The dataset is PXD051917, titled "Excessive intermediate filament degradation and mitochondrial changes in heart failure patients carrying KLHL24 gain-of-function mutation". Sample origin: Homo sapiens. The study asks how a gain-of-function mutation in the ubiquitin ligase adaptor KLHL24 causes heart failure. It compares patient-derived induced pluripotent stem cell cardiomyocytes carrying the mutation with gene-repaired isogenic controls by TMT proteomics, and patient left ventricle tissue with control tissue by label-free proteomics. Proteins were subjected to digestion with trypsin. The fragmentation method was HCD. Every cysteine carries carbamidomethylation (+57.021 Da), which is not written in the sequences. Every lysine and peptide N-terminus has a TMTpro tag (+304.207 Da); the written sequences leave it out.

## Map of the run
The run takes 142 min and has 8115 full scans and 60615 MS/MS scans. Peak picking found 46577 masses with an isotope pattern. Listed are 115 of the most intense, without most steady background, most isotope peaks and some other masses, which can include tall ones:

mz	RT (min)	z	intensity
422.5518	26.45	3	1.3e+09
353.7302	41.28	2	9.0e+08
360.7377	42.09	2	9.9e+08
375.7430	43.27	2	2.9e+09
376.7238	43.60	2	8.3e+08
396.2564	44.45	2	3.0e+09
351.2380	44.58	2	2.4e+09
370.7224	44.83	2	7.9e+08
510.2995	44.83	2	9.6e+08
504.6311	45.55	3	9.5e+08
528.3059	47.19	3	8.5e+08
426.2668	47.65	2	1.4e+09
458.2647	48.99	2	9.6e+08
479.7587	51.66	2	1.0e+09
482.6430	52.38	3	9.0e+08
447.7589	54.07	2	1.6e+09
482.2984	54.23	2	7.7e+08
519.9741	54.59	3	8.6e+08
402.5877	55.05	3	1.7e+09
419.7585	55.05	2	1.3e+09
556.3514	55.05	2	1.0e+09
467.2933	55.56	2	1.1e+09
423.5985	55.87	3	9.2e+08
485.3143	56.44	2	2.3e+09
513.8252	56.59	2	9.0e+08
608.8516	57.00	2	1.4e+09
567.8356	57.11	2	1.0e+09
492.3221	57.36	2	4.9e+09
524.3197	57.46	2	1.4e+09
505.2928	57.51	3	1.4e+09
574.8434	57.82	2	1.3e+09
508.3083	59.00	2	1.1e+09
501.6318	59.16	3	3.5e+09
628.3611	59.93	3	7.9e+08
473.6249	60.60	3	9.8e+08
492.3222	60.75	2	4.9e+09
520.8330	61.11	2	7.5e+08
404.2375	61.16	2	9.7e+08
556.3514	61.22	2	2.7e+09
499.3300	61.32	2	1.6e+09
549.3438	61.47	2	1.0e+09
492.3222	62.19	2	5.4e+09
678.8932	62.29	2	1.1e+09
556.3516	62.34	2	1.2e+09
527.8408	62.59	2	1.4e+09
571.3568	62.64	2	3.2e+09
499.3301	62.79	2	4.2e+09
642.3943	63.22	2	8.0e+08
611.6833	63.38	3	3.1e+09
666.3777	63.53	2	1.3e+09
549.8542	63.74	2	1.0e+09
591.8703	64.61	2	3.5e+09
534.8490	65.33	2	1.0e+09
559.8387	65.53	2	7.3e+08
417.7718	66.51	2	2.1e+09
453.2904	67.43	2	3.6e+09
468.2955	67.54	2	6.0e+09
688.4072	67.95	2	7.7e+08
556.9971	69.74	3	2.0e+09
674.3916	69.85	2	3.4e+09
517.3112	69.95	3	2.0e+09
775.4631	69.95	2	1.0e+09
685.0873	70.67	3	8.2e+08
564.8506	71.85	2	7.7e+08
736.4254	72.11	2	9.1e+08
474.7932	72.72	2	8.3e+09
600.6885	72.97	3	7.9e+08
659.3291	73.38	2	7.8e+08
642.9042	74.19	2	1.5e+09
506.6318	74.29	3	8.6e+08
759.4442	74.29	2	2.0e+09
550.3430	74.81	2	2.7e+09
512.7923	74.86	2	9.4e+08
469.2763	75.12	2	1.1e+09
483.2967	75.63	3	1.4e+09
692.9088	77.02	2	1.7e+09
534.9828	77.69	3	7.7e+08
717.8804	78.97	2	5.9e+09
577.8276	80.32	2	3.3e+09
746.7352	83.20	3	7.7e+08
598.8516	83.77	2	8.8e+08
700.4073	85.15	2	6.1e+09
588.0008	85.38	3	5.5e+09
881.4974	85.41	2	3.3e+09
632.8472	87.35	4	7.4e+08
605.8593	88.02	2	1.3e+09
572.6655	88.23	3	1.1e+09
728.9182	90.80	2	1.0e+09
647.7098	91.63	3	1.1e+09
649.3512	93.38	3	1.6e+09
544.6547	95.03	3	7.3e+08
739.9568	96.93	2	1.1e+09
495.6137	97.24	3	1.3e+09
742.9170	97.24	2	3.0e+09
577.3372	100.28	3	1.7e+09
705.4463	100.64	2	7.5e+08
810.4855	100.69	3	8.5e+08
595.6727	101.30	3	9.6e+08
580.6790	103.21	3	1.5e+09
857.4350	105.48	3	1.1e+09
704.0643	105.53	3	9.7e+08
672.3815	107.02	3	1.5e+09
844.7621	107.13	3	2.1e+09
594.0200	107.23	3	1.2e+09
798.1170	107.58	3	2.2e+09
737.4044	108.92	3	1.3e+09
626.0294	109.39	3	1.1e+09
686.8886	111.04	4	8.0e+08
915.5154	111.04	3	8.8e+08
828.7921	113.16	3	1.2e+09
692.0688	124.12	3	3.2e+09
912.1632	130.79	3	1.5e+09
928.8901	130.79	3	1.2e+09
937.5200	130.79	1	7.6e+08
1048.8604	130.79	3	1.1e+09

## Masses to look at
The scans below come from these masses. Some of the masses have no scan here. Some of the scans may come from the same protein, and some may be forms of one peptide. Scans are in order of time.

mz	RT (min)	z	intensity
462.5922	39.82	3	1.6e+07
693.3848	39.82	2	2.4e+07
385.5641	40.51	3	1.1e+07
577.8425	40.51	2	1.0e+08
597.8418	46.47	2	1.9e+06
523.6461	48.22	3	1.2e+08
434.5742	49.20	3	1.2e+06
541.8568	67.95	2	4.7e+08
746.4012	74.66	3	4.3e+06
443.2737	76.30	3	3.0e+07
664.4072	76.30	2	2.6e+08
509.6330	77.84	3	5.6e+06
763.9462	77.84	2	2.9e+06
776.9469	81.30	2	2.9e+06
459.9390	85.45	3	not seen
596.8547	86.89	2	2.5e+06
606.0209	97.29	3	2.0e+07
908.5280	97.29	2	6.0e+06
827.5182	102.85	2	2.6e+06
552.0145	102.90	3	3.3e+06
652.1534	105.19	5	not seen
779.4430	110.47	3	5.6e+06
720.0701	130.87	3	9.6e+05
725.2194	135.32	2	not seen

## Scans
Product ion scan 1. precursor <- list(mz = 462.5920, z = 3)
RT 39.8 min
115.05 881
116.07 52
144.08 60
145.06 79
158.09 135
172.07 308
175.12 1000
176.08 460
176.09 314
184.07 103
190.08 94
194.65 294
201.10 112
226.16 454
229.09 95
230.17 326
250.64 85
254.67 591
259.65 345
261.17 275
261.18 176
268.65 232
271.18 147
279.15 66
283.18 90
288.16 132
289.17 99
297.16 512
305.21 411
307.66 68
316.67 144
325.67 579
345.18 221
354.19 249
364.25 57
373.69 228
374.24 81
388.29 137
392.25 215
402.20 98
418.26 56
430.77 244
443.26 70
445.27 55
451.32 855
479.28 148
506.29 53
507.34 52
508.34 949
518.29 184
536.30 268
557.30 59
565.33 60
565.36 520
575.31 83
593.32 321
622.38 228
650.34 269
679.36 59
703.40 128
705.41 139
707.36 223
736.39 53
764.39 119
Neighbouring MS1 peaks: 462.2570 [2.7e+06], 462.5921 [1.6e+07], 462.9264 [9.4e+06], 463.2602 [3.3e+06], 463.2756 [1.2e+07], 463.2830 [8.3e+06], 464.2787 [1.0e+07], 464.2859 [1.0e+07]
Proposed peptide: SSGGGGGGGGK - almost certain
Source protein: Mitochondrial inner membrane m-AAA protease component AFG3L2 (AFG3L2, Q9Y4W6)
Interpreted peaks:
mz,ion
451.32,y1
226.16,y1 2+
508.34,y2
254.67,y2 2+
565.36,y3
283.18,y3 2+
622.38,y4
392.25,b1
479.28,b2
536.30,b3
593.32,b4
650.34,b5
707.36,b6
764.39,b7
518.29,b3-H2O
575.31,b4-H2O
364.25,a1
565.33,a4
736.39,a7
172.07,internal GGG
229.09,internal GGGG
305.21,whole tag

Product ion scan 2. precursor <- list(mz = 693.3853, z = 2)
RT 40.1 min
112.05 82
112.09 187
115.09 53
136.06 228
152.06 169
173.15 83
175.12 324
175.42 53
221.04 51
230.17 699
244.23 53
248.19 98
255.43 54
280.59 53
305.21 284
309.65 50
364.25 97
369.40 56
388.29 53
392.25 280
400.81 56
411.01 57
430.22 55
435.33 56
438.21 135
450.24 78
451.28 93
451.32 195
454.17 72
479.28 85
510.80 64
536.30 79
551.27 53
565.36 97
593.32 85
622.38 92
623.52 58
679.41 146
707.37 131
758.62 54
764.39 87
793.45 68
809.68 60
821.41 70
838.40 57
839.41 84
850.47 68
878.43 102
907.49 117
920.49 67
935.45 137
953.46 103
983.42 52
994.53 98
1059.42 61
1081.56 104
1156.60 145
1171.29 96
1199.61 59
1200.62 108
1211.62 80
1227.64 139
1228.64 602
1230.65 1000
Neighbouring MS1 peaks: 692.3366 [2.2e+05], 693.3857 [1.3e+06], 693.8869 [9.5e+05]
Same neutral mass as scan 1, at another charge and at about the same time. Shared peaks include that scan's b2, b3, b4, b6, b7, y1, y3 and y4.
Proposed peptide: SSGGGGGGGGK - almost certain
Source protein: Mitochondrial inner membrane m-AAA protease component AFG3L2 (AFG3L2, Q9Y4W6)
Interpreted peaks:
mz,ion
451.32,y1
565.36,y3
622.38,y4
679.41,y5
793.45,y7
850.47,y8
907.49,y9
994.53,y10
392.25,b1
479.28,b2
536.30,b3
593.32,b4
707.37,b6
764.39,b7
821.41,b8
878.43,b9
935.45,b10
364.25,a1
451.28,a2
305.21,whole tag

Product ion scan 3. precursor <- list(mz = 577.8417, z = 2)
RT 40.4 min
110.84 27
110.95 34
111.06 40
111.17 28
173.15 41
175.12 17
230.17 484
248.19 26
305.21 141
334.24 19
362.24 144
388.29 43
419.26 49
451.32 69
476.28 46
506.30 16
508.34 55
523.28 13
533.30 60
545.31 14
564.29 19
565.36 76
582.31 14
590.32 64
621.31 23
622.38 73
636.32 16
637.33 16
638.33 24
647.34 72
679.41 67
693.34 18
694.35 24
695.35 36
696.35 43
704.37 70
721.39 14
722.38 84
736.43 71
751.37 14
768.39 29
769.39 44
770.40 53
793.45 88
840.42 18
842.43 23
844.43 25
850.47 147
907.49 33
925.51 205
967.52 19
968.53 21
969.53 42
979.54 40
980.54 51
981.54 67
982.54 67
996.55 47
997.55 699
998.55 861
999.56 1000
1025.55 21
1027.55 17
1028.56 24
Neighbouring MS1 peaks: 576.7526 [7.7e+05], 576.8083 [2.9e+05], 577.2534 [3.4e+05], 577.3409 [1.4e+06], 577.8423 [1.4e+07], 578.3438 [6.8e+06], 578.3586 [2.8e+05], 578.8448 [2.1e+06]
Against scan 1, this peptide measures about 231.09 Da lighter. Shared peaks include scan 1's y1, y2, y3 and y4. Shifted by that mass: that scan's b4 to 362.24 (b1 here), b5 to 419.26 (b2 here), b6 to 476.28 (b3 here), b7 to 533.30 (b4 here).
Proposed peptide: GGGGGGGK - almost certain
Source protein: Mitochondrial inner membrane m-AAA protease component AFG3L2 (AFG3L2, Q9Y4W6) (or a close relative)
Interpreted peaks:
mz,ion
451.32,y1
508.34,y2
565.36,y3
622.38,y4
679.41,y5
736.43,y6
793.45,y7
362.24,b1
419.26,b2
476.28,b3
533.30,b4
590.32,b5
647.34,b6
704.37,b7
334.24,a1
305.21,whole tag

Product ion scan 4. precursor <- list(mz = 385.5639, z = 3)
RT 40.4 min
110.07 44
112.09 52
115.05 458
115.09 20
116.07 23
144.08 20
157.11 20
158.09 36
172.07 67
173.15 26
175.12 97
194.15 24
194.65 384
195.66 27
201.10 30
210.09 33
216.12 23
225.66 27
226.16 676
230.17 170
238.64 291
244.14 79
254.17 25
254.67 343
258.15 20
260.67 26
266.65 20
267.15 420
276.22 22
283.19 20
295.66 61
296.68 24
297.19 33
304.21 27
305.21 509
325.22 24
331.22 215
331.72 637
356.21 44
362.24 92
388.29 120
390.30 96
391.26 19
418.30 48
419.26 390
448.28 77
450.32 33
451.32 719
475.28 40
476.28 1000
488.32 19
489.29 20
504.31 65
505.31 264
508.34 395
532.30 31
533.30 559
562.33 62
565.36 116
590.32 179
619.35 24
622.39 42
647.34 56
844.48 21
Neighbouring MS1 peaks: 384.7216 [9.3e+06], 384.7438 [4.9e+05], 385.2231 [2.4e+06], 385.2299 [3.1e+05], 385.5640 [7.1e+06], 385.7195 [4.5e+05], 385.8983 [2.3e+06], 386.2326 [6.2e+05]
Same neutral mass as scan 3, at another charge and at about the same time. The peaks in common include scan 3's b3, b4, b5, b6, y1, y2, y3 and y4.
Proposed peptide: GGGGGGGK - almost certain
Source protein: Mitochondrial inner membrane m-AAA protease component AFG3L2 (AFG3L2, Q9Y4W6) (or a close relative)
Interpreted peaks:
mz,ion
451.32,y1
226.16,y1 2+
508.34,y2
254.67,y2 2+
565.36,y3
283.19,y3 2+
622.39,y4
362.24,b1
419.26,b2
476.28,b3
533.30,b4
590.32,b5
647.34,b6
391.26,a2
448.28,a3
505.31,a4
562.33,a5
619.35,a6
115.05,internal GG
172.07,internal GGG
305.21,whole tag

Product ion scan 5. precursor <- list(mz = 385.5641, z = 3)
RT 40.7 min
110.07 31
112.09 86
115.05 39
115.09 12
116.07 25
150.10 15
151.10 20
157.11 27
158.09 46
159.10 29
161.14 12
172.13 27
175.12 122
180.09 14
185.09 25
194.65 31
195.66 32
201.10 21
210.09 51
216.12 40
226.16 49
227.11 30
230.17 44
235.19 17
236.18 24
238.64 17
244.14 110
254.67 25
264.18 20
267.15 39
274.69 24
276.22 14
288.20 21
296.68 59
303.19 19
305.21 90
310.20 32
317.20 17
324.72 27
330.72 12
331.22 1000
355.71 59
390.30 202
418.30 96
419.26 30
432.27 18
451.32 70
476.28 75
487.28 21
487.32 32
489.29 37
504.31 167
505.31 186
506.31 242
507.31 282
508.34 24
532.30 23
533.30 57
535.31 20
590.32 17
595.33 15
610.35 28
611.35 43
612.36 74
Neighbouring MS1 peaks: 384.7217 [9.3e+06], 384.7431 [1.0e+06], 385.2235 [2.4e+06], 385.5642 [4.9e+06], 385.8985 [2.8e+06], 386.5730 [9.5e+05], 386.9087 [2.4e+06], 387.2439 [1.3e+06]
The same precursor as scan 4 and at about the same time. The peaks in common include that scan's b2, b3, b4, b5, y1, y1 2+, y2 and y2 2+.
Proposed peptide: GGGGGGGK - highly likely
Source protein: Mitochondrial inner membrane m-AAA protease component AFG3L2 (AFG3L2, Q9Y4W6) (or a close relative)
Interpreted peaks:
mz,ion
451.32,y1
226.16,y1 2+
508.34,y2
254.67,y2 2+
419.26,b2
476.28,b3
533.30,b4
590.32,b5
505.31,a4
305.21,whole tag

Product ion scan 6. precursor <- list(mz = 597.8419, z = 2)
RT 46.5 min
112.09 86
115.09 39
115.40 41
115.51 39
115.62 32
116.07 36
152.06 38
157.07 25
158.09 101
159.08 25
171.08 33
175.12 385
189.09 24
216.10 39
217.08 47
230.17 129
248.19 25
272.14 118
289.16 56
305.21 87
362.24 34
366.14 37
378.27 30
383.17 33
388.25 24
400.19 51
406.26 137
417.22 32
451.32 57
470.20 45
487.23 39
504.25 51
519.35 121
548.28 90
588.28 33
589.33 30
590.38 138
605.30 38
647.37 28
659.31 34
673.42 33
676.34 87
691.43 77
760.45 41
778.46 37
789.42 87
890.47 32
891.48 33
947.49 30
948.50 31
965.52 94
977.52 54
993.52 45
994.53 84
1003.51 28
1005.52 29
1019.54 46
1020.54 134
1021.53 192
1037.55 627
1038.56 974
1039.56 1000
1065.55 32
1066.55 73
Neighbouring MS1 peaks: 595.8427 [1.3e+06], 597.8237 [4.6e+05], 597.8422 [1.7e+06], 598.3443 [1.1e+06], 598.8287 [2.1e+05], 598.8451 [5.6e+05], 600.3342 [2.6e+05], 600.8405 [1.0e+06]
Proposed peptide: TIATSQNR - almost certain
Source protein: Prohibitin-2 (PHB2, Q99623)
Interpreted peaks:
mz,ion
175.12,y1
289.16,y2
417.22,y3
504.25,y4
605.30,y5
676.34,y6
789.42,y7
406.26,b1
519.35,b2
590.38,b3
691.43,b4
778.46,b5
158.09,y1-NH3
272.14,y2-NH3
400.19,y3-NH3
487.23,y4-NH3
588.28,y5-NH3
659.31,y6-NH3
673.42,b4-H2O
760.45,b5-H2O
378.27,a1
589.33,precursor-NH3 2+
112.09,immonium R-NH3
305.21,whole tag

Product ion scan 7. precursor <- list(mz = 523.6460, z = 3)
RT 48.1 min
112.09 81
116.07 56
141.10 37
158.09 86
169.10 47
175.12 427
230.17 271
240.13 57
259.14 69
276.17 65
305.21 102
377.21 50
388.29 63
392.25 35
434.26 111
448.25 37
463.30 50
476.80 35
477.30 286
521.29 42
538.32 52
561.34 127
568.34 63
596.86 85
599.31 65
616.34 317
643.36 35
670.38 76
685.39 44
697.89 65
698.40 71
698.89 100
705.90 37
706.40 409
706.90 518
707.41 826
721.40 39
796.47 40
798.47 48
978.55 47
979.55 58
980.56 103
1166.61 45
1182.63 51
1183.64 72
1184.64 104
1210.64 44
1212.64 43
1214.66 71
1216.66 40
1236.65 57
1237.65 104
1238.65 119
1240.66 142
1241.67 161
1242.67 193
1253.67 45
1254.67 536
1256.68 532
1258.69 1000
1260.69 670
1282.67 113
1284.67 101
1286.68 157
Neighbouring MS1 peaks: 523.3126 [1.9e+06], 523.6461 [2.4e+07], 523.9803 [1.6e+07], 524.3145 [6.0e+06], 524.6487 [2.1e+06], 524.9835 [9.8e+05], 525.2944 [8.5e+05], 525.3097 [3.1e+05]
Proposed peptide: ESKPAATTR - almost certain
Source protein: Mitochondrial inner membrane m-AAA protease component AFG3L2 (AFG3L2, Q9Y4W6)
Interpreted peaks:
mz,ion
175.12,y1
276.17,y2
377.21,y3
448.25,y4
616.34,y6
568.34,y8 2+
434.26,b1
521.29,b2
477.30,b3 2+
561.34,b5 2+
596.86,b6 2+
158.09,y1-NH3
259.14,y2-NH3
599.31,y6-NH3
112.09,immonium R-NH3
305.21,whole tag

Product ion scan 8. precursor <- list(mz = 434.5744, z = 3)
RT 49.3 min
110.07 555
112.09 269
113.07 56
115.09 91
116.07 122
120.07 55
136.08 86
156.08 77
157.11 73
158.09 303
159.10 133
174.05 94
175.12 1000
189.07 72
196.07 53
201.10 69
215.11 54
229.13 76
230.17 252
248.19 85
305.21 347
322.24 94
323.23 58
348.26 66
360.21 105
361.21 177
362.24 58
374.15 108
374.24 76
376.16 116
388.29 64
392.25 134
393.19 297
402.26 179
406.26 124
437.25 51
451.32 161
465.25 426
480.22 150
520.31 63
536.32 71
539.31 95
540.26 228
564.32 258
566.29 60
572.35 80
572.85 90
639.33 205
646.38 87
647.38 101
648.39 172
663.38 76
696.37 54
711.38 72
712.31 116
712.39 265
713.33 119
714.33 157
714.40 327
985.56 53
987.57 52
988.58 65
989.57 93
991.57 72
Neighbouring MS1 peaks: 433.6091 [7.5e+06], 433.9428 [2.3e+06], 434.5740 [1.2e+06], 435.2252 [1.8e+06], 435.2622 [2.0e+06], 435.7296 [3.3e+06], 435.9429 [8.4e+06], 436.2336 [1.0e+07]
Proposed peptide: CVVVGNGHR - highly likely
Source protein: CMP-N-acetylneuraminate-beta-galactosamide-alpha-2,3-sialyltransferase 4 (ST3GAL4, Q11206)
Interpreted peaks:
mz,ion
175.12,y1
540.26,y5
639.33,y6
465.25,b1
564.32,b2
663.38,b3
157.11,y1-H2O
158.09,y1-NH3
437.25,a1
536.32,a2
110.07,immonium H
112.09,immonium R-NH3
305.21,whole tag

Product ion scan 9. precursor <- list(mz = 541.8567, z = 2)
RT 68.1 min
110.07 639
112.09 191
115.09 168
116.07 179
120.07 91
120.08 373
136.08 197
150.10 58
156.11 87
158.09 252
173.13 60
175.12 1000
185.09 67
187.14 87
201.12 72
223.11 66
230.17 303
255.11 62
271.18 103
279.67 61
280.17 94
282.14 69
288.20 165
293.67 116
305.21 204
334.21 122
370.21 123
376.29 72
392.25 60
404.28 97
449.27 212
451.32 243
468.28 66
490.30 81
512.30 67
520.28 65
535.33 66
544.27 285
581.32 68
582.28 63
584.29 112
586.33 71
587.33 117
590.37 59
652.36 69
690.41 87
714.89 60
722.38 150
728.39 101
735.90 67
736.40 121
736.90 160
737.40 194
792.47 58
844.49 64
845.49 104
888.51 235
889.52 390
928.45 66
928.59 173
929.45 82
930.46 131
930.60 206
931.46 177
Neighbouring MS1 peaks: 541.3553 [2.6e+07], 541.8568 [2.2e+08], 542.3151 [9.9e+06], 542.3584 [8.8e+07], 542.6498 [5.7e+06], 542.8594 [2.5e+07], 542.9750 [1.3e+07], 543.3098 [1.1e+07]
Proposed peptide: none found

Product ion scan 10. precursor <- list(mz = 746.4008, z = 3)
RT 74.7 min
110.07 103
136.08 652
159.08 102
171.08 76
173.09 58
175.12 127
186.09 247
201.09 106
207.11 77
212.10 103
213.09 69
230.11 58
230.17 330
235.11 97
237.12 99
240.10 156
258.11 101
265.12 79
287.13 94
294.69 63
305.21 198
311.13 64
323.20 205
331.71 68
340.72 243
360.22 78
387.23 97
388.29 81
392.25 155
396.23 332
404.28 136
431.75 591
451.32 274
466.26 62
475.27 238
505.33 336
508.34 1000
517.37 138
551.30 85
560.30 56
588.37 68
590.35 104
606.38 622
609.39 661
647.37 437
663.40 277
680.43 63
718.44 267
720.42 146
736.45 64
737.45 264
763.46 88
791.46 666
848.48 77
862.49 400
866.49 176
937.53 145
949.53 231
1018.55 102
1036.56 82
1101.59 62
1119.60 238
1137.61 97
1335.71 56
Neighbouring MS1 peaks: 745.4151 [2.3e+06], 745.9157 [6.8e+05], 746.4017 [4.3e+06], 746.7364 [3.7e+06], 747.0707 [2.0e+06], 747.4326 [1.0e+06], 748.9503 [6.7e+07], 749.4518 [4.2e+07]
Proposed peptide: SLTGQASSTYAEQTGK - almost certain
Source protein: Acyl-CoA dehydrogenase family member 10 (ACAD10, Q6JQN1)
Interpreted peaks:
mz,ion
451.32,y1
508.34,y2
609.39,y3
737.45,y4
866.49,y5
937.53,y6
392.25,b1
505.33,b2
606.38,b3
663.40,b4
791.46,b5
862.49,b6
949.53,b7
1036.56,b8
1137.61,b9
720.42,y4-NH3
360.22,y4-H2O 2+
848.48,y5-H2O
588.37,b3-H2O
1018.55,b8-H2O
1119.60,b9-H2O
763.46,a5
159.08,internal TG
173.09,internal AE-CO
186.09,internal GQ
201.09,internal AE
207.11,internal YA-CO
212.10,internal QT-H2O
230.11,internal QT
235.11,internal YA
237.12,internal TY-CO
240.10,internal EQ-H2O
258.11,internal EQ
265.12,internal TY
287.13,internal TGQ
136.08,immonium Y
305.21,whole tag

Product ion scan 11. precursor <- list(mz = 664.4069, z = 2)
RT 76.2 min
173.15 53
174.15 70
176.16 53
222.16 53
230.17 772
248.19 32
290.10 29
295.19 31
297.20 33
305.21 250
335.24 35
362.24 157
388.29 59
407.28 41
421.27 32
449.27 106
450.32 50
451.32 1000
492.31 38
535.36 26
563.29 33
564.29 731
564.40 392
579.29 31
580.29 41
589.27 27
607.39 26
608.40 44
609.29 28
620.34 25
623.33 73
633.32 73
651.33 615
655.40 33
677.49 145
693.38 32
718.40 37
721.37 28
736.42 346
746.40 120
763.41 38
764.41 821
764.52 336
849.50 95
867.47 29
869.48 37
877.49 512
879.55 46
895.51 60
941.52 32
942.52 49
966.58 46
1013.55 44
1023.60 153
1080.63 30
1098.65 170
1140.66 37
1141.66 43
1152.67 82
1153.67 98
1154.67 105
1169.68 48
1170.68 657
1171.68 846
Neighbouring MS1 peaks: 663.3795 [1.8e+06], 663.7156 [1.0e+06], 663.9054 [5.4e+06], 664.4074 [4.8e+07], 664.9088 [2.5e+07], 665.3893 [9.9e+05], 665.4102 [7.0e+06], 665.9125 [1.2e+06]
Proposed peptide: GSDSLIK - almost certain
Source protein: Prohibitin-2 (PHB2, Q99623) (or a close relative)
Interpreted peaks:
mz,ion
451.32,y1
564.40,y2
677.49,y3
764.52,y4
879.55,y5
966.58,y6
362.24,b1
449.27,b2
564.29,b3
651.33,b4
764.41,b5
877.49,b6
633.32,b4-H2O
746.40,b5-H2O
421.27,a2
623.33,a4
736.42,a5
849.50,a6
655.40,precursor-H2O 2+
290.10,internal SDS
305.21,whole tag

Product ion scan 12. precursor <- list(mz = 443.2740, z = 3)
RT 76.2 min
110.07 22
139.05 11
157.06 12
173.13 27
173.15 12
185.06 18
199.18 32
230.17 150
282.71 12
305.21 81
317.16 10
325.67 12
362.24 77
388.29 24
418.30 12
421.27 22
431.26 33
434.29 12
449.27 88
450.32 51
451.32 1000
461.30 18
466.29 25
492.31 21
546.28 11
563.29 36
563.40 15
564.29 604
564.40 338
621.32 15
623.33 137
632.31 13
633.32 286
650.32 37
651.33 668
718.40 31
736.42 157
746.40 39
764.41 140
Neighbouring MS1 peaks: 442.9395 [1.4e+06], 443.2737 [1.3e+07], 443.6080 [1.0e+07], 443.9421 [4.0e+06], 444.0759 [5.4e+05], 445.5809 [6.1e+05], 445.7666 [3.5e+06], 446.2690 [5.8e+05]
Same neutral mass as scan 11, at another charge and at about the same time. The peaks in common include that scan's b1, b2, b3, b4, b5, y1 and y2.
Proposed peptide: GSDSLIK - highly likely
Source protein: Prohibitin-2 (PHB2, Q99623) (or a close relative)
Interpreted peaks:
mz,ion
451.32,y1
564.40,y2
282.71,y2 2+
362.24,b1
449.27,b2
564.29,b3
651.33,b4
764.41,b5
434.29,y1-NH3
431.26,b2-H2O
546.28,b3-H2O
633.32,b4-H2O
746.40,b5-H2O
421.27,a2
623.33,a4
736.42,a5
305.21,whole tag

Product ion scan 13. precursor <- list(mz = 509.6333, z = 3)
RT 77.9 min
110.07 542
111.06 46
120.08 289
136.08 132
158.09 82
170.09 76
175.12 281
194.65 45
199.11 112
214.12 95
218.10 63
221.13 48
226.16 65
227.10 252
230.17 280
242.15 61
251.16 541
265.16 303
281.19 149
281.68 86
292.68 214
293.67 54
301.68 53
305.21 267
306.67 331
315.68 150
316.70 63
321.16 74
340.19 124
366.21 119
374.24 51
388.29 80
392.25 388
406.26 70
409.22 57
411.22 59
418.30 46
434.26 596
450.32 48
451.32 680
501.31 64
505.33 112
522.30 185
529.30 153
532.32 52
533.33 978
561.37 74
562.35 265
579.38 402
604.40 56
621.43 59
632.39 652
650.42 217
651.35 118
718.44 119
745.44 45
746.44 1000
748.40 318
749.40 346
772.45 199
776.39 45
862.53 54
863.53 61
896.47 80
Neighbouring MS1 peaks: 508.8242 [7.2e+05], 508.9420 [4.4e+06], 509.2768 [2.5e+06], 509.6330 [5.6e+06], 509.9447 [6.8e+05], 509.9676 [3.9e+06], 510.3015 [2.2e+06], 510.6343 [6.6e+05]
Proposed peptide: EVVNMAQK - almost certain
Source protein: Glutathione S-transferase A4 (GSTA4, O15217)
Interpreted peaks:
mz,ion
451.32,y1
226.16,y1 2+
579.38,y2
650.42,y3
434.26,b1
533.33,b2
632.39,b3
746.44,b4
561.37,y2-H2O
562.35,y2-NH3
281.68,y2-NH3 2+
406.26,a1
505.33,a2
604.40,a3
718.44,a4
214.12,internal VN
305.21,whole tag
Likely also present: SHTFPELAYR, charge 3, m/z 508.94; its peaks: y1 175.12, y3 409.22, y4 522.30, b2 529.30, y5 651.35, y6 748.40

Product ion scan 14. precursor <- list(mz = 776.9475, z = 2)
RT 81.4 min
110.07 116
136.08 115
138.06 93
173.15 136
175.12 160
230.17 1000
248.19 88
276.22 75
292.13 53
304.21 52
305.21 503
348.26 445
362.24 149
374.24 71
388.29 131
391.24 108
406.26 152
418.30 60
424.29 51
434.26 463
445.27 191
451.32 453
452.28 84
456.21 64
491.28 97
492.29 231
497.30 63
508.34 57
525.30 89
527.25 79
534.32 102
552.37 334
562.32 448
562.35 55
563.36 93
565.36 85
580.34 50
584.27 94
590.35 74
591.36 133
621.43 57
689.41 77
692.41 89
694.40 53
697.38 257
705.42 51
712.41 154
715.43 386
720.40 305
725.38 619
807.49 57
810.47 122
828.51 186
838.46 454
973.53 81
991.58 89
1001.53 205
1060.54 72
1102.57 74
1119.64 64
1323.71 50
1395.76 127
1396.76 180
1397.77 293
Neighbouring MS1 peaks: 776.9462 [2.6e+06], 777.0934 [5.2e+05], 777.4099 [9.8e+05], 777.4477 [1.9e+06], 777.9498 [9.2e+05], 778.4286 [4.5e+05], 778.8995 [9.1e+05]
Proposed peptide: EQYLYTK - almost certain
Source protein: Mitochondrial inner membrane m-AAA protease component AFG3L2 (AFG3L2, Q9Y4W6)
Interpreted peaks:
mz,ion
451.32,y1
552.37,y2
715.43,y3
828.51,y4
991.58,y5
1119.64,y6
434.26,b1
562.32,b2
725.38,b3
838.46,b4
1001.53,b5
1102.57,b6
406.26,a1
534.32,a2
697.38,a3
810.47,a4
973.53,a5
292.13,internal QY
136.08,immonium Y
305.21,whole tag

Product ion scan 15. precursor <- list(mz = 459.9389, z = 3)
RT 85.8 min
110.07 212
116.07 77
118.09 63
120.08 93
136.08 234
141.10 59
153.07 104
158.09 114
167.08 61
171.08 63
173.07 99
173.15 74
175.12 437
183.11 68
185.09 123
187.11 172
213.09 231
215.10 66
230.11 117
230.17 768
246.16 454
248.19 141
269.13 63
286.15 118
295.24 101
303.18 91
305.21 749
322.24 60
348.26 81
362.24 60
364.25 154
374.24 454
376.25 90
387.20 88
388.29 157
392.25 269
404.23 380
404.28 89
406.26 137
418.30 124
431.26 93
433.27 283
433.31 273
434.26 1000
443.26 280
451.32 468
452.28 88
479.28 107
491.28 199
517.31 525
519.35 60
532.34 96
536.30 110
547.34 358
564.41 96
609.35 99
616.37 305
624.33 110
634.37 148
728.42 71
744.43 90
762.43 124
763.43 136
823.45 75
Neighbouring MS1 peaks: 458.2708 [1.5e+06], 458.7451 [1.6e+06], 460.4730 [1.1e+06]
Proposed peptide: ELSQVLTQR - almost certain
Source protein: Isoform 2 of F-actin-capping protein subunit beta (CAPZB, P47756-1)
Interpreted peaks:
mz,ion
175.12,y1
303.18,y2
404.23,y3
517.31,y4
434.26,b1
547.34,b2
634.37,b3
762.43,b4
158.09,y1-NH3
286.15,y2-NH3
387.20,y3-NH3
406.26,a1
519.35,a2
305.21,whole tag

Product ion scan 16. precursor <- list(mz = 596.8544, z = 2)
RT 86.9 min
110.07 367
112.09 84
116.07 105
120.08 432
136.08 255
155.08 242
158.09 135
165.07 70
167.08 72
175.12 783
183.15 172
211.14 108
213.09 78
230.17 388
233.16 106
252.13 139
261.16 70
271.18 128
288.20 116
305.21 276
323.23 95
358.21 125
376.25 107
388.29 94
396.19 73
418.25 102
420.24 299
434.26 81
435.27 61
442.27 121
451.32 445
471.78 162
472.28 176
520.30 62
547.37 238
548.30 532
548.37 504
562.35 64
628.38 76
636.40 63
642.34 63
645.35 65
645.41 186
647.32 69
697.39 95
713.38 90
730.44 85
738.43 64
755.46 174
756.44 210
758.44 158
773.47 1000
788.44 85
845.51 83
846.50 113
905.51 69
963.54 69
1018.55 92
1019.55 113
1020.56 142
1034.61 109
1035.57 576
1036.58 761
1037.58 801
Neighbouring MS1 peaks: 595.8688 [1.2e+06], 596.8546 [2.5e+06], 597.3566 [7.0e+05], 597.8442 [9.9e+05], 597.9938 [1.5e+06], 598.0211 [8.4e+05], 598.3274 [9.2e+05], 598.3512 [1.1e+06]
Proposed peptide: DQPIFLR - almost certain
Source protein: CMP-N-acetylneuraminate-beta-galactosamide-alpha-2,3-sialyltransferase 4 (ST3GAL4, Q11206)
Interpreted peaks:
mz,ion
175.12,y1
288.20,y2
435.27,y3
645.41,y5
773.47,y6
420.24,b1
548.30,b2
645.35,b3
758.44,b4
905.51,b5
158.09,y1-NH3
271.18,y2-NH3
418.25,y3-NH3
628.38,y5-NH3
756.44,y6-NH3
520.30,a2
730.44,a4
358.21,internal PIF
112.09,immonium R-NH3
120.08,immonium F
305.21,whole tag

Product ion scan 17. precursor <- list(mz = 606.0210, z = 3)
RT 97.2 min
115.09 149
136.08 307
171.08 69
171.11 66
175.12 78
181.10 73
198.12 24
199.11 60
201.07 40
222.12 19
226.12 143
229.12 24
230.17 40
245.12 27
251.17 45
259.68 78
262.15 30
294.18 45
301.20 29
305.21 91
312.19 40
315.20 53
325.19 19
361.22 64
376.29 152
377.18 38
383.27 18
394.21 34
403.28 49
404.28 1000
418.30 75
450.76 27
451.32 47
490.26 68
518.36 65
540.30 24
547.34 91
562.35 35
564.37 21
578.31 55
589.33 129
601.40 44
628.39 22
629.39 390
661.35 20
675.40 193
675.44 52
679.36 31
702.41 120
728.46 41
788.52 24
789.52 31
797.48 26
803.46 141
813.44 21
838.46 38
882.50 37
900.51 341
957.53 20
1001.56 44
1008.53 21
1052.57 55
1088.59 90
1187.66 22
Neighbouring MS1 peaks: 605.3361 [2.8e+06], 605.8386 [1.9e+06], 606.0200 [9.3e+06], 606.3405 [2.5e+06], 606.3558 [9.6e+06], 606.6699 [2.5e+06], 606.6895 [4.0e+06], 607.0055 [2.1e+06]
Proposed peptide: VPQVSTPTLVEVSR - almost certain
Source protein: Albumin (ALB, P02769, Bos taurus), a common contaminant
Interpreted peaks:
mz,ion
175.12,y1
262.15,y2
361.22,y3
490.26,y4
589.33,y5
702.41,y6
803.46,y7
900.51,y8
450.76,y8 2+
1001.56,y9
1088.59,y10
1187.66,y11
404.28,b1
629.39,b3
728.46,b4
245.12,y2-NH3
882.50,y8-H2O
797.48,b5-H2O
376.29,a1
601.40,a3
171.11,internal TP-CO
181.10,internal TP-H2O
198.12,internal PQ-CO
199.11,internal TP
226.12,internal PQ
229.12,internal VE
294.18,internal PTL-H2O
312.19,internal PTL
325.19,internal PQV
540.30,internal PTLVE
305.21,whole tag

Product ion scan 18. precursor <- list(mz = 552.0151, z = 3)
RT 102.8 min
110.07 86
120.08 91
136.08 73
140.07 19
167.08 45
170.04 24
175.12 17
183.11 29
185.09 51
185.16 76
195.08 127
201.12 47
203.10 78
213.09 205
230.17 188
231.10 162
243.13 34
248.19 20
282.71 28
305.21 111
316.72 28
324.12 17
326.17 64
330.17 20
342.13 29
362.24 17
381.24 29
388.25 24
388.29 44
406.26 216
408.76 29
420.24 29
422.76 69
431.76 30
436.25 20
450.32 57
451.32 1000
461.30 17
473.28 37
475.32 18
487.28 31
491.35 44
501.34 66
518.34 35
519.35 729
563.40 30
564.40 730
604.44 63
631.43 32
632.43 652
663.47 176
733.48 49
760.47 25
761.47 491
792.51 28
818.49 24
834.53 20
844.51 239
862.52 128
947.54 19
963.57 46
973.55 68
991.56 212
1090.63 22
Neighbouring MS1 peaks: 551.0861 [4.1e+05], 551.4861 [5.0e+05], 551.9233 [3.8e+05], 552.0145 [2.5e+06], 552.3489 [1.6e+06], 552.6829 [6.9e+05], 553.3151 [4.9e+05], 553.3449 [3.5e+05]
Proposed peptide: TLLETEVIK - almost certain
Source protein: AP-4 complex subunit sigma-1 (AP4S1, Q9Y587)
Interpreted peaks:
mz,ion
451.32,y1
564.40,y2
282.71,y2 2+
663.47,y3
792.51,y4
406.26,b1
519.35,b2
632.43,b3
761.47,b4
862.52,b5
991.56,b6
1090.63,b7
388.25,y4-NH3 2+
501.34,b2-H2O
844.51,b5-H2O
973.55,b6-H2O
491.35,a2
604.44,a3
733.48,a4
834.53,a5
963.57,a6
203.10,internal ET-CO
213.09,internal ET-H2O
231.10,internal ET
243.13,internal LE
330.17,internal TEV
305.21,whole tag

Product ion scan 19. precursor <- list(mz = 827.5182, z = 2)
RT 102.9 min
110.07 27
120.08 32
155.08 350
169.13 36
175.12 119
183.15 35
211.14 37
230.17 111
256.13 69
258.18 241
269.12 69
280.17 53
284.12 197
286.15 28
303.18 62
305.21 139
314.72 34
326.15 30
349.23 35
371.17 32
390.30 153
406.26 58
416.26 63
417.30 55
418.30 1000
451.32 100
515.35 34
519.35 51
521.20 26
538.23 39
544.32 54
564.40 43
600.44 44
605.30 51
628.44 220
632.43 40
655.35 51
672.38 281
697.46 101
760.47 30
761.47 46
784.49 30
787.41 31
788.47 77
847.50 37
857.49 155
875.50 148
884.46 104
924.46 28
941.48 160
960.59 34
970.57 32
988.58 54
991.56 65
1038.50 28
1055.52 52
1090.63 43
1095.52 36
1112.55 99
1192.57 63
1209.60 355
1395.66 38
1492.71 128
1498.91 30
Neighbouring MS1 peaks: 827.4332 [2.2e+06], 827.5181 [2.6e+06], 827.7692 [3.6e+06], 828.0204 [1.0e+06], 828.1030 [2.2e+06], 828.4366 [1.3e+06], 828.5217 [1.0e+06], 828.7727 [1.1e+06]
Same neutral mass as scan 18, in a different charge state and at about the same time. Recurring here: scan 18's b1, b2, b3, b4, b6, b7, y1 and y2.
Proposed peptide: TLLETEVIK - highly likely
Source protein: AP-4 complex subunit sigma-1 (AP4S1, Q9Y587)
Interpreted peaks:
mz,ion
451.32,y1
564.40,y2
406.26,b1
519.35,b2
632.43,b3
761.47,b4
991.56,b6
1090.63,b7
305.21,whole tag
Likely also present: LPLCSLPGEPGNGPDQQLQR, charge 3, m/z 827.44; its peaks: y1 175.12, y2 303.18, y3 416.26, b2 515.35, y4 544.32, b3 628.44, y5 672.38, y6 787.41, b4 788.47, b5 875.50, y7 884.46, y8 941.48, b6 988.58, y9 1055.52, y10 1112.55, y11 1209.60, y13 1395.66, y14 1492.71

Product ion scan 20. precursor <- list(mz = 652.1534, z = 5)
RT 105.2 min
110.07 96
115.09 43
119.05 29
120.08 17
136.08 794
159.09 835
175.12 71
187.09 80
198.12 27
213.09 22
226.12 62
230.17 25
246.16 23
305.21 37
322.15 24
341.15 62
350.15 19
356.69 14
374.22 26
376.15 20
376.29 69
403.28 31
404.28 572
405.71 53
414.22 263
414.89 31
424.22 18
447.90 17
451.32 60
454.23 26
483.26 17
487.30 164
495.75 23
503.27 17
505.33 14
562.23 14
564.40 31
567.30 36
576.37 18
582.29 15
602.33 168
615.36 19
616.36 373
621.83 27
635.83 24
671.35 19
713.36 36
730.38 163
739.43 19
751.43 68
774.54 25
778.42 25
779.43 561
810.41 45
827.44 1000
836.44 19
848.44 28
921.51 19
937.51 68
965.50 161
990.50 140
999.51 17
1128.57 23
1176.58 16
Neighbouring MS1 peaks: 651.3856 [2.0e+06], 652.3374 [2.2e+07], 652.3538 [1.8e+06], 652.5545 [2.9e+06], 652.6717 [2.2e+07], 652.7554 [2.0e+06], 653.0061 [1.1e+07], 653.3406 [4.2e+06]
Proposed peptide: TVAYHEAGHAVAGWYLEHADPLLK - highly likely
Source protein: Mitochondrial inner membrane m-AAA protease component AFG3L2 (AFG3L2, Q9Y4W6)
Interpreted peaks:
mz,ion
451.32,y1
564.40,y2
774.54,y4
505.33,b2
576.37,b3
739.43,b4
503.27,b6 2+
567.30,b8 2+
635.83,b9 2+
424.22,b9 3+
671.35,b10 2+
447.90,b10 3+
110.07,immonium H
136.08,immonium Y
159.09,immonium W
305.21,whole tag
Likely also present: VPDYWYPQDLQAR, charge 3, m/z 652.34; its peaks: y1 175.12, y2 246.16, y3 374.22, y4 487.30, y5 602.33, b3 616.36, y6 730.38, b4 779.43, y7 827.44, b5 965.50, y8 990.50, b6 1128.57, y9 1176.58

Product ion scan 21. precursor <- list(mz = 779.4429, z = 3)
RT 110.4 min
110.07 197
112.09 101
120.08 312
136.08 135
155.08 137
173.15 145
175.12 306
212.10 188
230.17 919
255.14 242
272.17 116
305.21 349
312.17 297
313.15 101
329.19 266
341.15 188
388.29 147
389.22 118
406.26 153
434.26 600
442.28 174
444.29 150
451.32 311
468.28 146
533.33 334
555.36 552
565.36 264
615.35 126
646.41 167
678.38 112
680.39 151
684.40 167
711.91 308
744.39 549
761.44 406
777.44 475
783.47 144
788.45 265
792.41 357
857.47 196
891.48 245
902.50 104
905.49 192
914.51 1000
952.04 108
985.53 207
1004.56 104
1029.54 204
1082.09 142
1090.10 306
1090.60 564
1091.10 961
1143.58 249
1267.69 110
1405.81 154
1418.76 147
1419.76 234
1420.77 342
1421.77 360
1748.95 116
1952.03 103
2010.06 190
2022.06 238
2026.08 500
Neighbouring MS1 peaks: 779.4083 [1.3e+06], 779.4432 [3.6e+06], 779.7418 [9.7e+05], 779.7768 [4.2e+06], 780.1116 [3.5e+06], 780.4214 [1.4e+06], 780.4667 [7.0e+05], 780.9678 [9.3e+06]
Proposed peptide: EVLDKNDMVELLGPR - almost certain
Source protein: Mitochondrial inner membrane m-AAA protease component AFG3L2 (AFG3L2, Q9Y4W6)
Interpreted peaks:
mz,ion
175.12,y1
272.17,y2
329.19,y3
442.28,y4
555.36,y5
684.40,y6
783.47,y7
914.51,y8
1029.54,y9
1143.58,y10
788.45,y11 2+
902.50,y13 2+
952.04,y14 2+
434.26,b1
533.33,b2
646.41,b3
761.44,b4
711.91,b7 2+
891.48,b10 2+
1004.56,b12 2+
255.14,y2-NH3
312.17,y3-NH3
406.26,a1
155.08,internal GP
112.09,immonium R-NH3
305.21,whole tag

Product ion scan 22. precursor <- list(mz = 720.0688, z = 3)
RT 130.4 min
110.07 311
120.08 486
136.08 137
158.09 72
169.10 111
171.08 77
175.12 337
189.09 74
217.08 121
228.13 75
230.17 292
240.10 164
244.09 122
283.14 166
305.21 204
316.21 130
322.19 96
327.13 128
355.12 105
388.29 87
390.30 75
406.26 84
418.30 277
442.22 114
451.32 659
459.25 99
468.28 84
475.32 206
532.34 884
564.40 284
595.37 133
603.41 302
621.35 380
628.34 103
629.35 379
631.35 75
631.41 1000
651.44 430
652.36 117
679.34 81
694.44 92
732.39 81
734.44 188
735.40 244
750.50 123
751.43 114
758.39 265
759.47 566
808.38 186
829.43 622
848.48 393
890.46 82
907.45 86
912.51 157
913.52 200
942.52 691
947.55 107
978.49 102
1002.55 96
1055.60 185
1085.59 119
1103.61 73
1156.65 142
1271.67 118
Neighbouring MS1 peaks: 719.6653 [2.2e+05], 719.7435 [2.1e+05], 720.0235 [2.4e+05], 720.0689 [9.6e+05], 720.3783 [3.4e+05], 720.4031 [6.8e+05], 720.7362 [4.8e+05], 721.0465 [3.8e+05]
Proposed peptide: IGGVQQDTILAEGLHFR - almost certain
Source protein: Prohibitin-2 (PHB2, Q99623)
Interpreted peaks:
mz,ion
175.12,y1
322.19,y2
459.25,y3
629.35,y5
758.39,y6
829.43,y7
942.52,y8
1055.60,y9
1156.65,y10
1271.67,y11
418.30,b1
475.32,b2
532.34,b3
631.41,b4
759.47,b5
1002.55,b7
1103.61,b8
158.09,y1-NH3
442.22,y3-NH3
1085.59,b8-H2O
390.30,a1
603.41,a4
189.09,internal DT-CO
217.08,internal DT
228.13,internal VQ
244.09,internal QD
110.07,immonium H
120.08,immonium F
305.21,whole tag

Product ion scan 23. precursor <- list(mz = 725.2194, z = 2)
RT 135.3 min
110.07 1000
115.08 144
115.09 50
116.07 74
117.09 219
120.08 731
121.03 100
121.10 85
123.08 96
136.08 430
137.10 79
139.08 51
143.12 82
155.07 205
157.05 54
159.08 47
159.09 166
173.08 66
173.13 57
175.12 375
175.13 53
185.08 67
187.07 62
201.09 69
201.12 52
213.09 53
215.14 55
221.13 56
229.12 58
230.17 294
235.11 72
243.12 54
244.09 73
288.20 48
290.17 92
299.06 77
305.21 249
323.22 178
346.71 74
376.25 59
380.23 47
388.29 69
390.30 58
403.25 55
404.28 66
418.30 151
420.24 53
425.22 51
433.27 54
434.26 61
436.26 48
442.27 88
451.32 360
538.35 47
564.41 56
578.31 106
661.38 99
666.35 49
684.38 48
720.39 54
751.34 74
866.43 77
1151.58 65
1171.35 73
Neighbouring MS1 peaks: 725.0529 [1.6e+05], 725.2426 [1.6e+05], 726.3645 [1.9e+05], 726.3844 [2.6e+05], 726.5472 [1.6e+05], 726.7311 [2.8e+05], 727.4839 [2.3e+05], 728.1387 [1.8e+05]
Proposed peptide: not identified

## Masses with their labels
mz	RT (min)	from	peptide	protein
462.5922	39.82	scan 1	SSGGGGGGGGK	AFG3L2
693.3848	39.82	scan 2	SSGGGGGGGGK	AFG3L2
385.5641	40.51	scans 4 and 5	GGGGGGGK	AFG3L2 (or a close relative)
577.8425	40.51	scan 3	GGGGGGGK	AFG3L2 (or a close relative)
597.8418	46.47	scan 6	TIATSQNR	PHB2
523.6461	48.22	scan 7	ESKPAATTR	AFG3L2
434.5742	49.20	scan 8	CVVVGNGHR	ST3GAL4
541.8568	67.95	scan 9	unassigned	-
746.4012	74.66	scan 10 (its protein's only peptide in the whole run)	SLTGQASSTYAEQTGK	ACAD10 (rests on one peptide)
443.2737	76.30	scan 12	GSDSLIK	PHB2 (or a close relative)
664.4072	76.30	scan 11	GSDSLIK	PHB2 (or a close relative)
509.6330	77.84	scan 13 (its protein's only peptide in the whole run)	EVVNMAQK	GSTA4 (rests on one peptide)
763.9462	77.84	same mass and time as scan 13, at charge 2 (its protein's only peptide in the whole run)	EVVNMAQK	GSTA4 (rests on one peptide)
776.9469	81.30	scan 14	EQYLYTK	AFG3L2
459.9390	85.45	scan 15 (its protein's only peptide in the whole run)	ELSQVLTQR	CAPZB (rests on one peptide)
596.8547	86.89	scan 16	DQPIFLR	ST3GAL4
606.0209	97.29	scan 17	VPQVSTPTLVEVSR	ALB of Bos taurus, a contaminant
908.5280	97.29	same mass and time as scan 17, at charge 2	VPQVSTPTLVEVSR	ALB of Bos taurus, a contaminant
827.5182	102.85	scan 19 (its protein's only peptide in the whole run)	TLLETEVIK	AP4S1 (rests on one peptide)
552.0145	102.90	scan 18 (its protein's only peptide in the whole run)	TLLETEVIK	AP4S1 (rests on one peptide)
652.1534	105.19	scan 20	TVAYHEAGHAVAGWYLEHADPLLK	AFG3L2
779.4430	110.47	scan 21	EVLDKNDMVELLGPR	AFG3L2
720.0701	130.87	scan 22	IGGVQQDTILAEGLHFR	PHB2
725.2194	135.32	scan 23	unassigned	-

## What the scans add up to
- Scans 1, 2, 3, 4, 5, 7, 14, 20 and 21: 6 peptides of Mitochondrial inner membrane m-AAA protease component AFG3L2 (AFG3L2, Q9Y4W6). These scans cover residues 98-117, 570-593, 612-618 and 734-748 of its 797 residues. 1 of the peptides could also come from a close relative.
- Scans 6, 11, 12 and 22: 3 peptides of Prohibitin-2 (PHB2, Q99623). These scans cover residues 55-71, 263-270 and 290-296 of its 299 residues. 1 of the peptides could also come from a close relative.
- Scans 8 and 16: 2 peptides of CMP-N-acetylneuraminate-beta-galactosamide-alpha-2,3-sialyltransferase 4 (ST3GAL4, Q11206). These scans cover residues 65-71 and 120-128 of its 333 residues.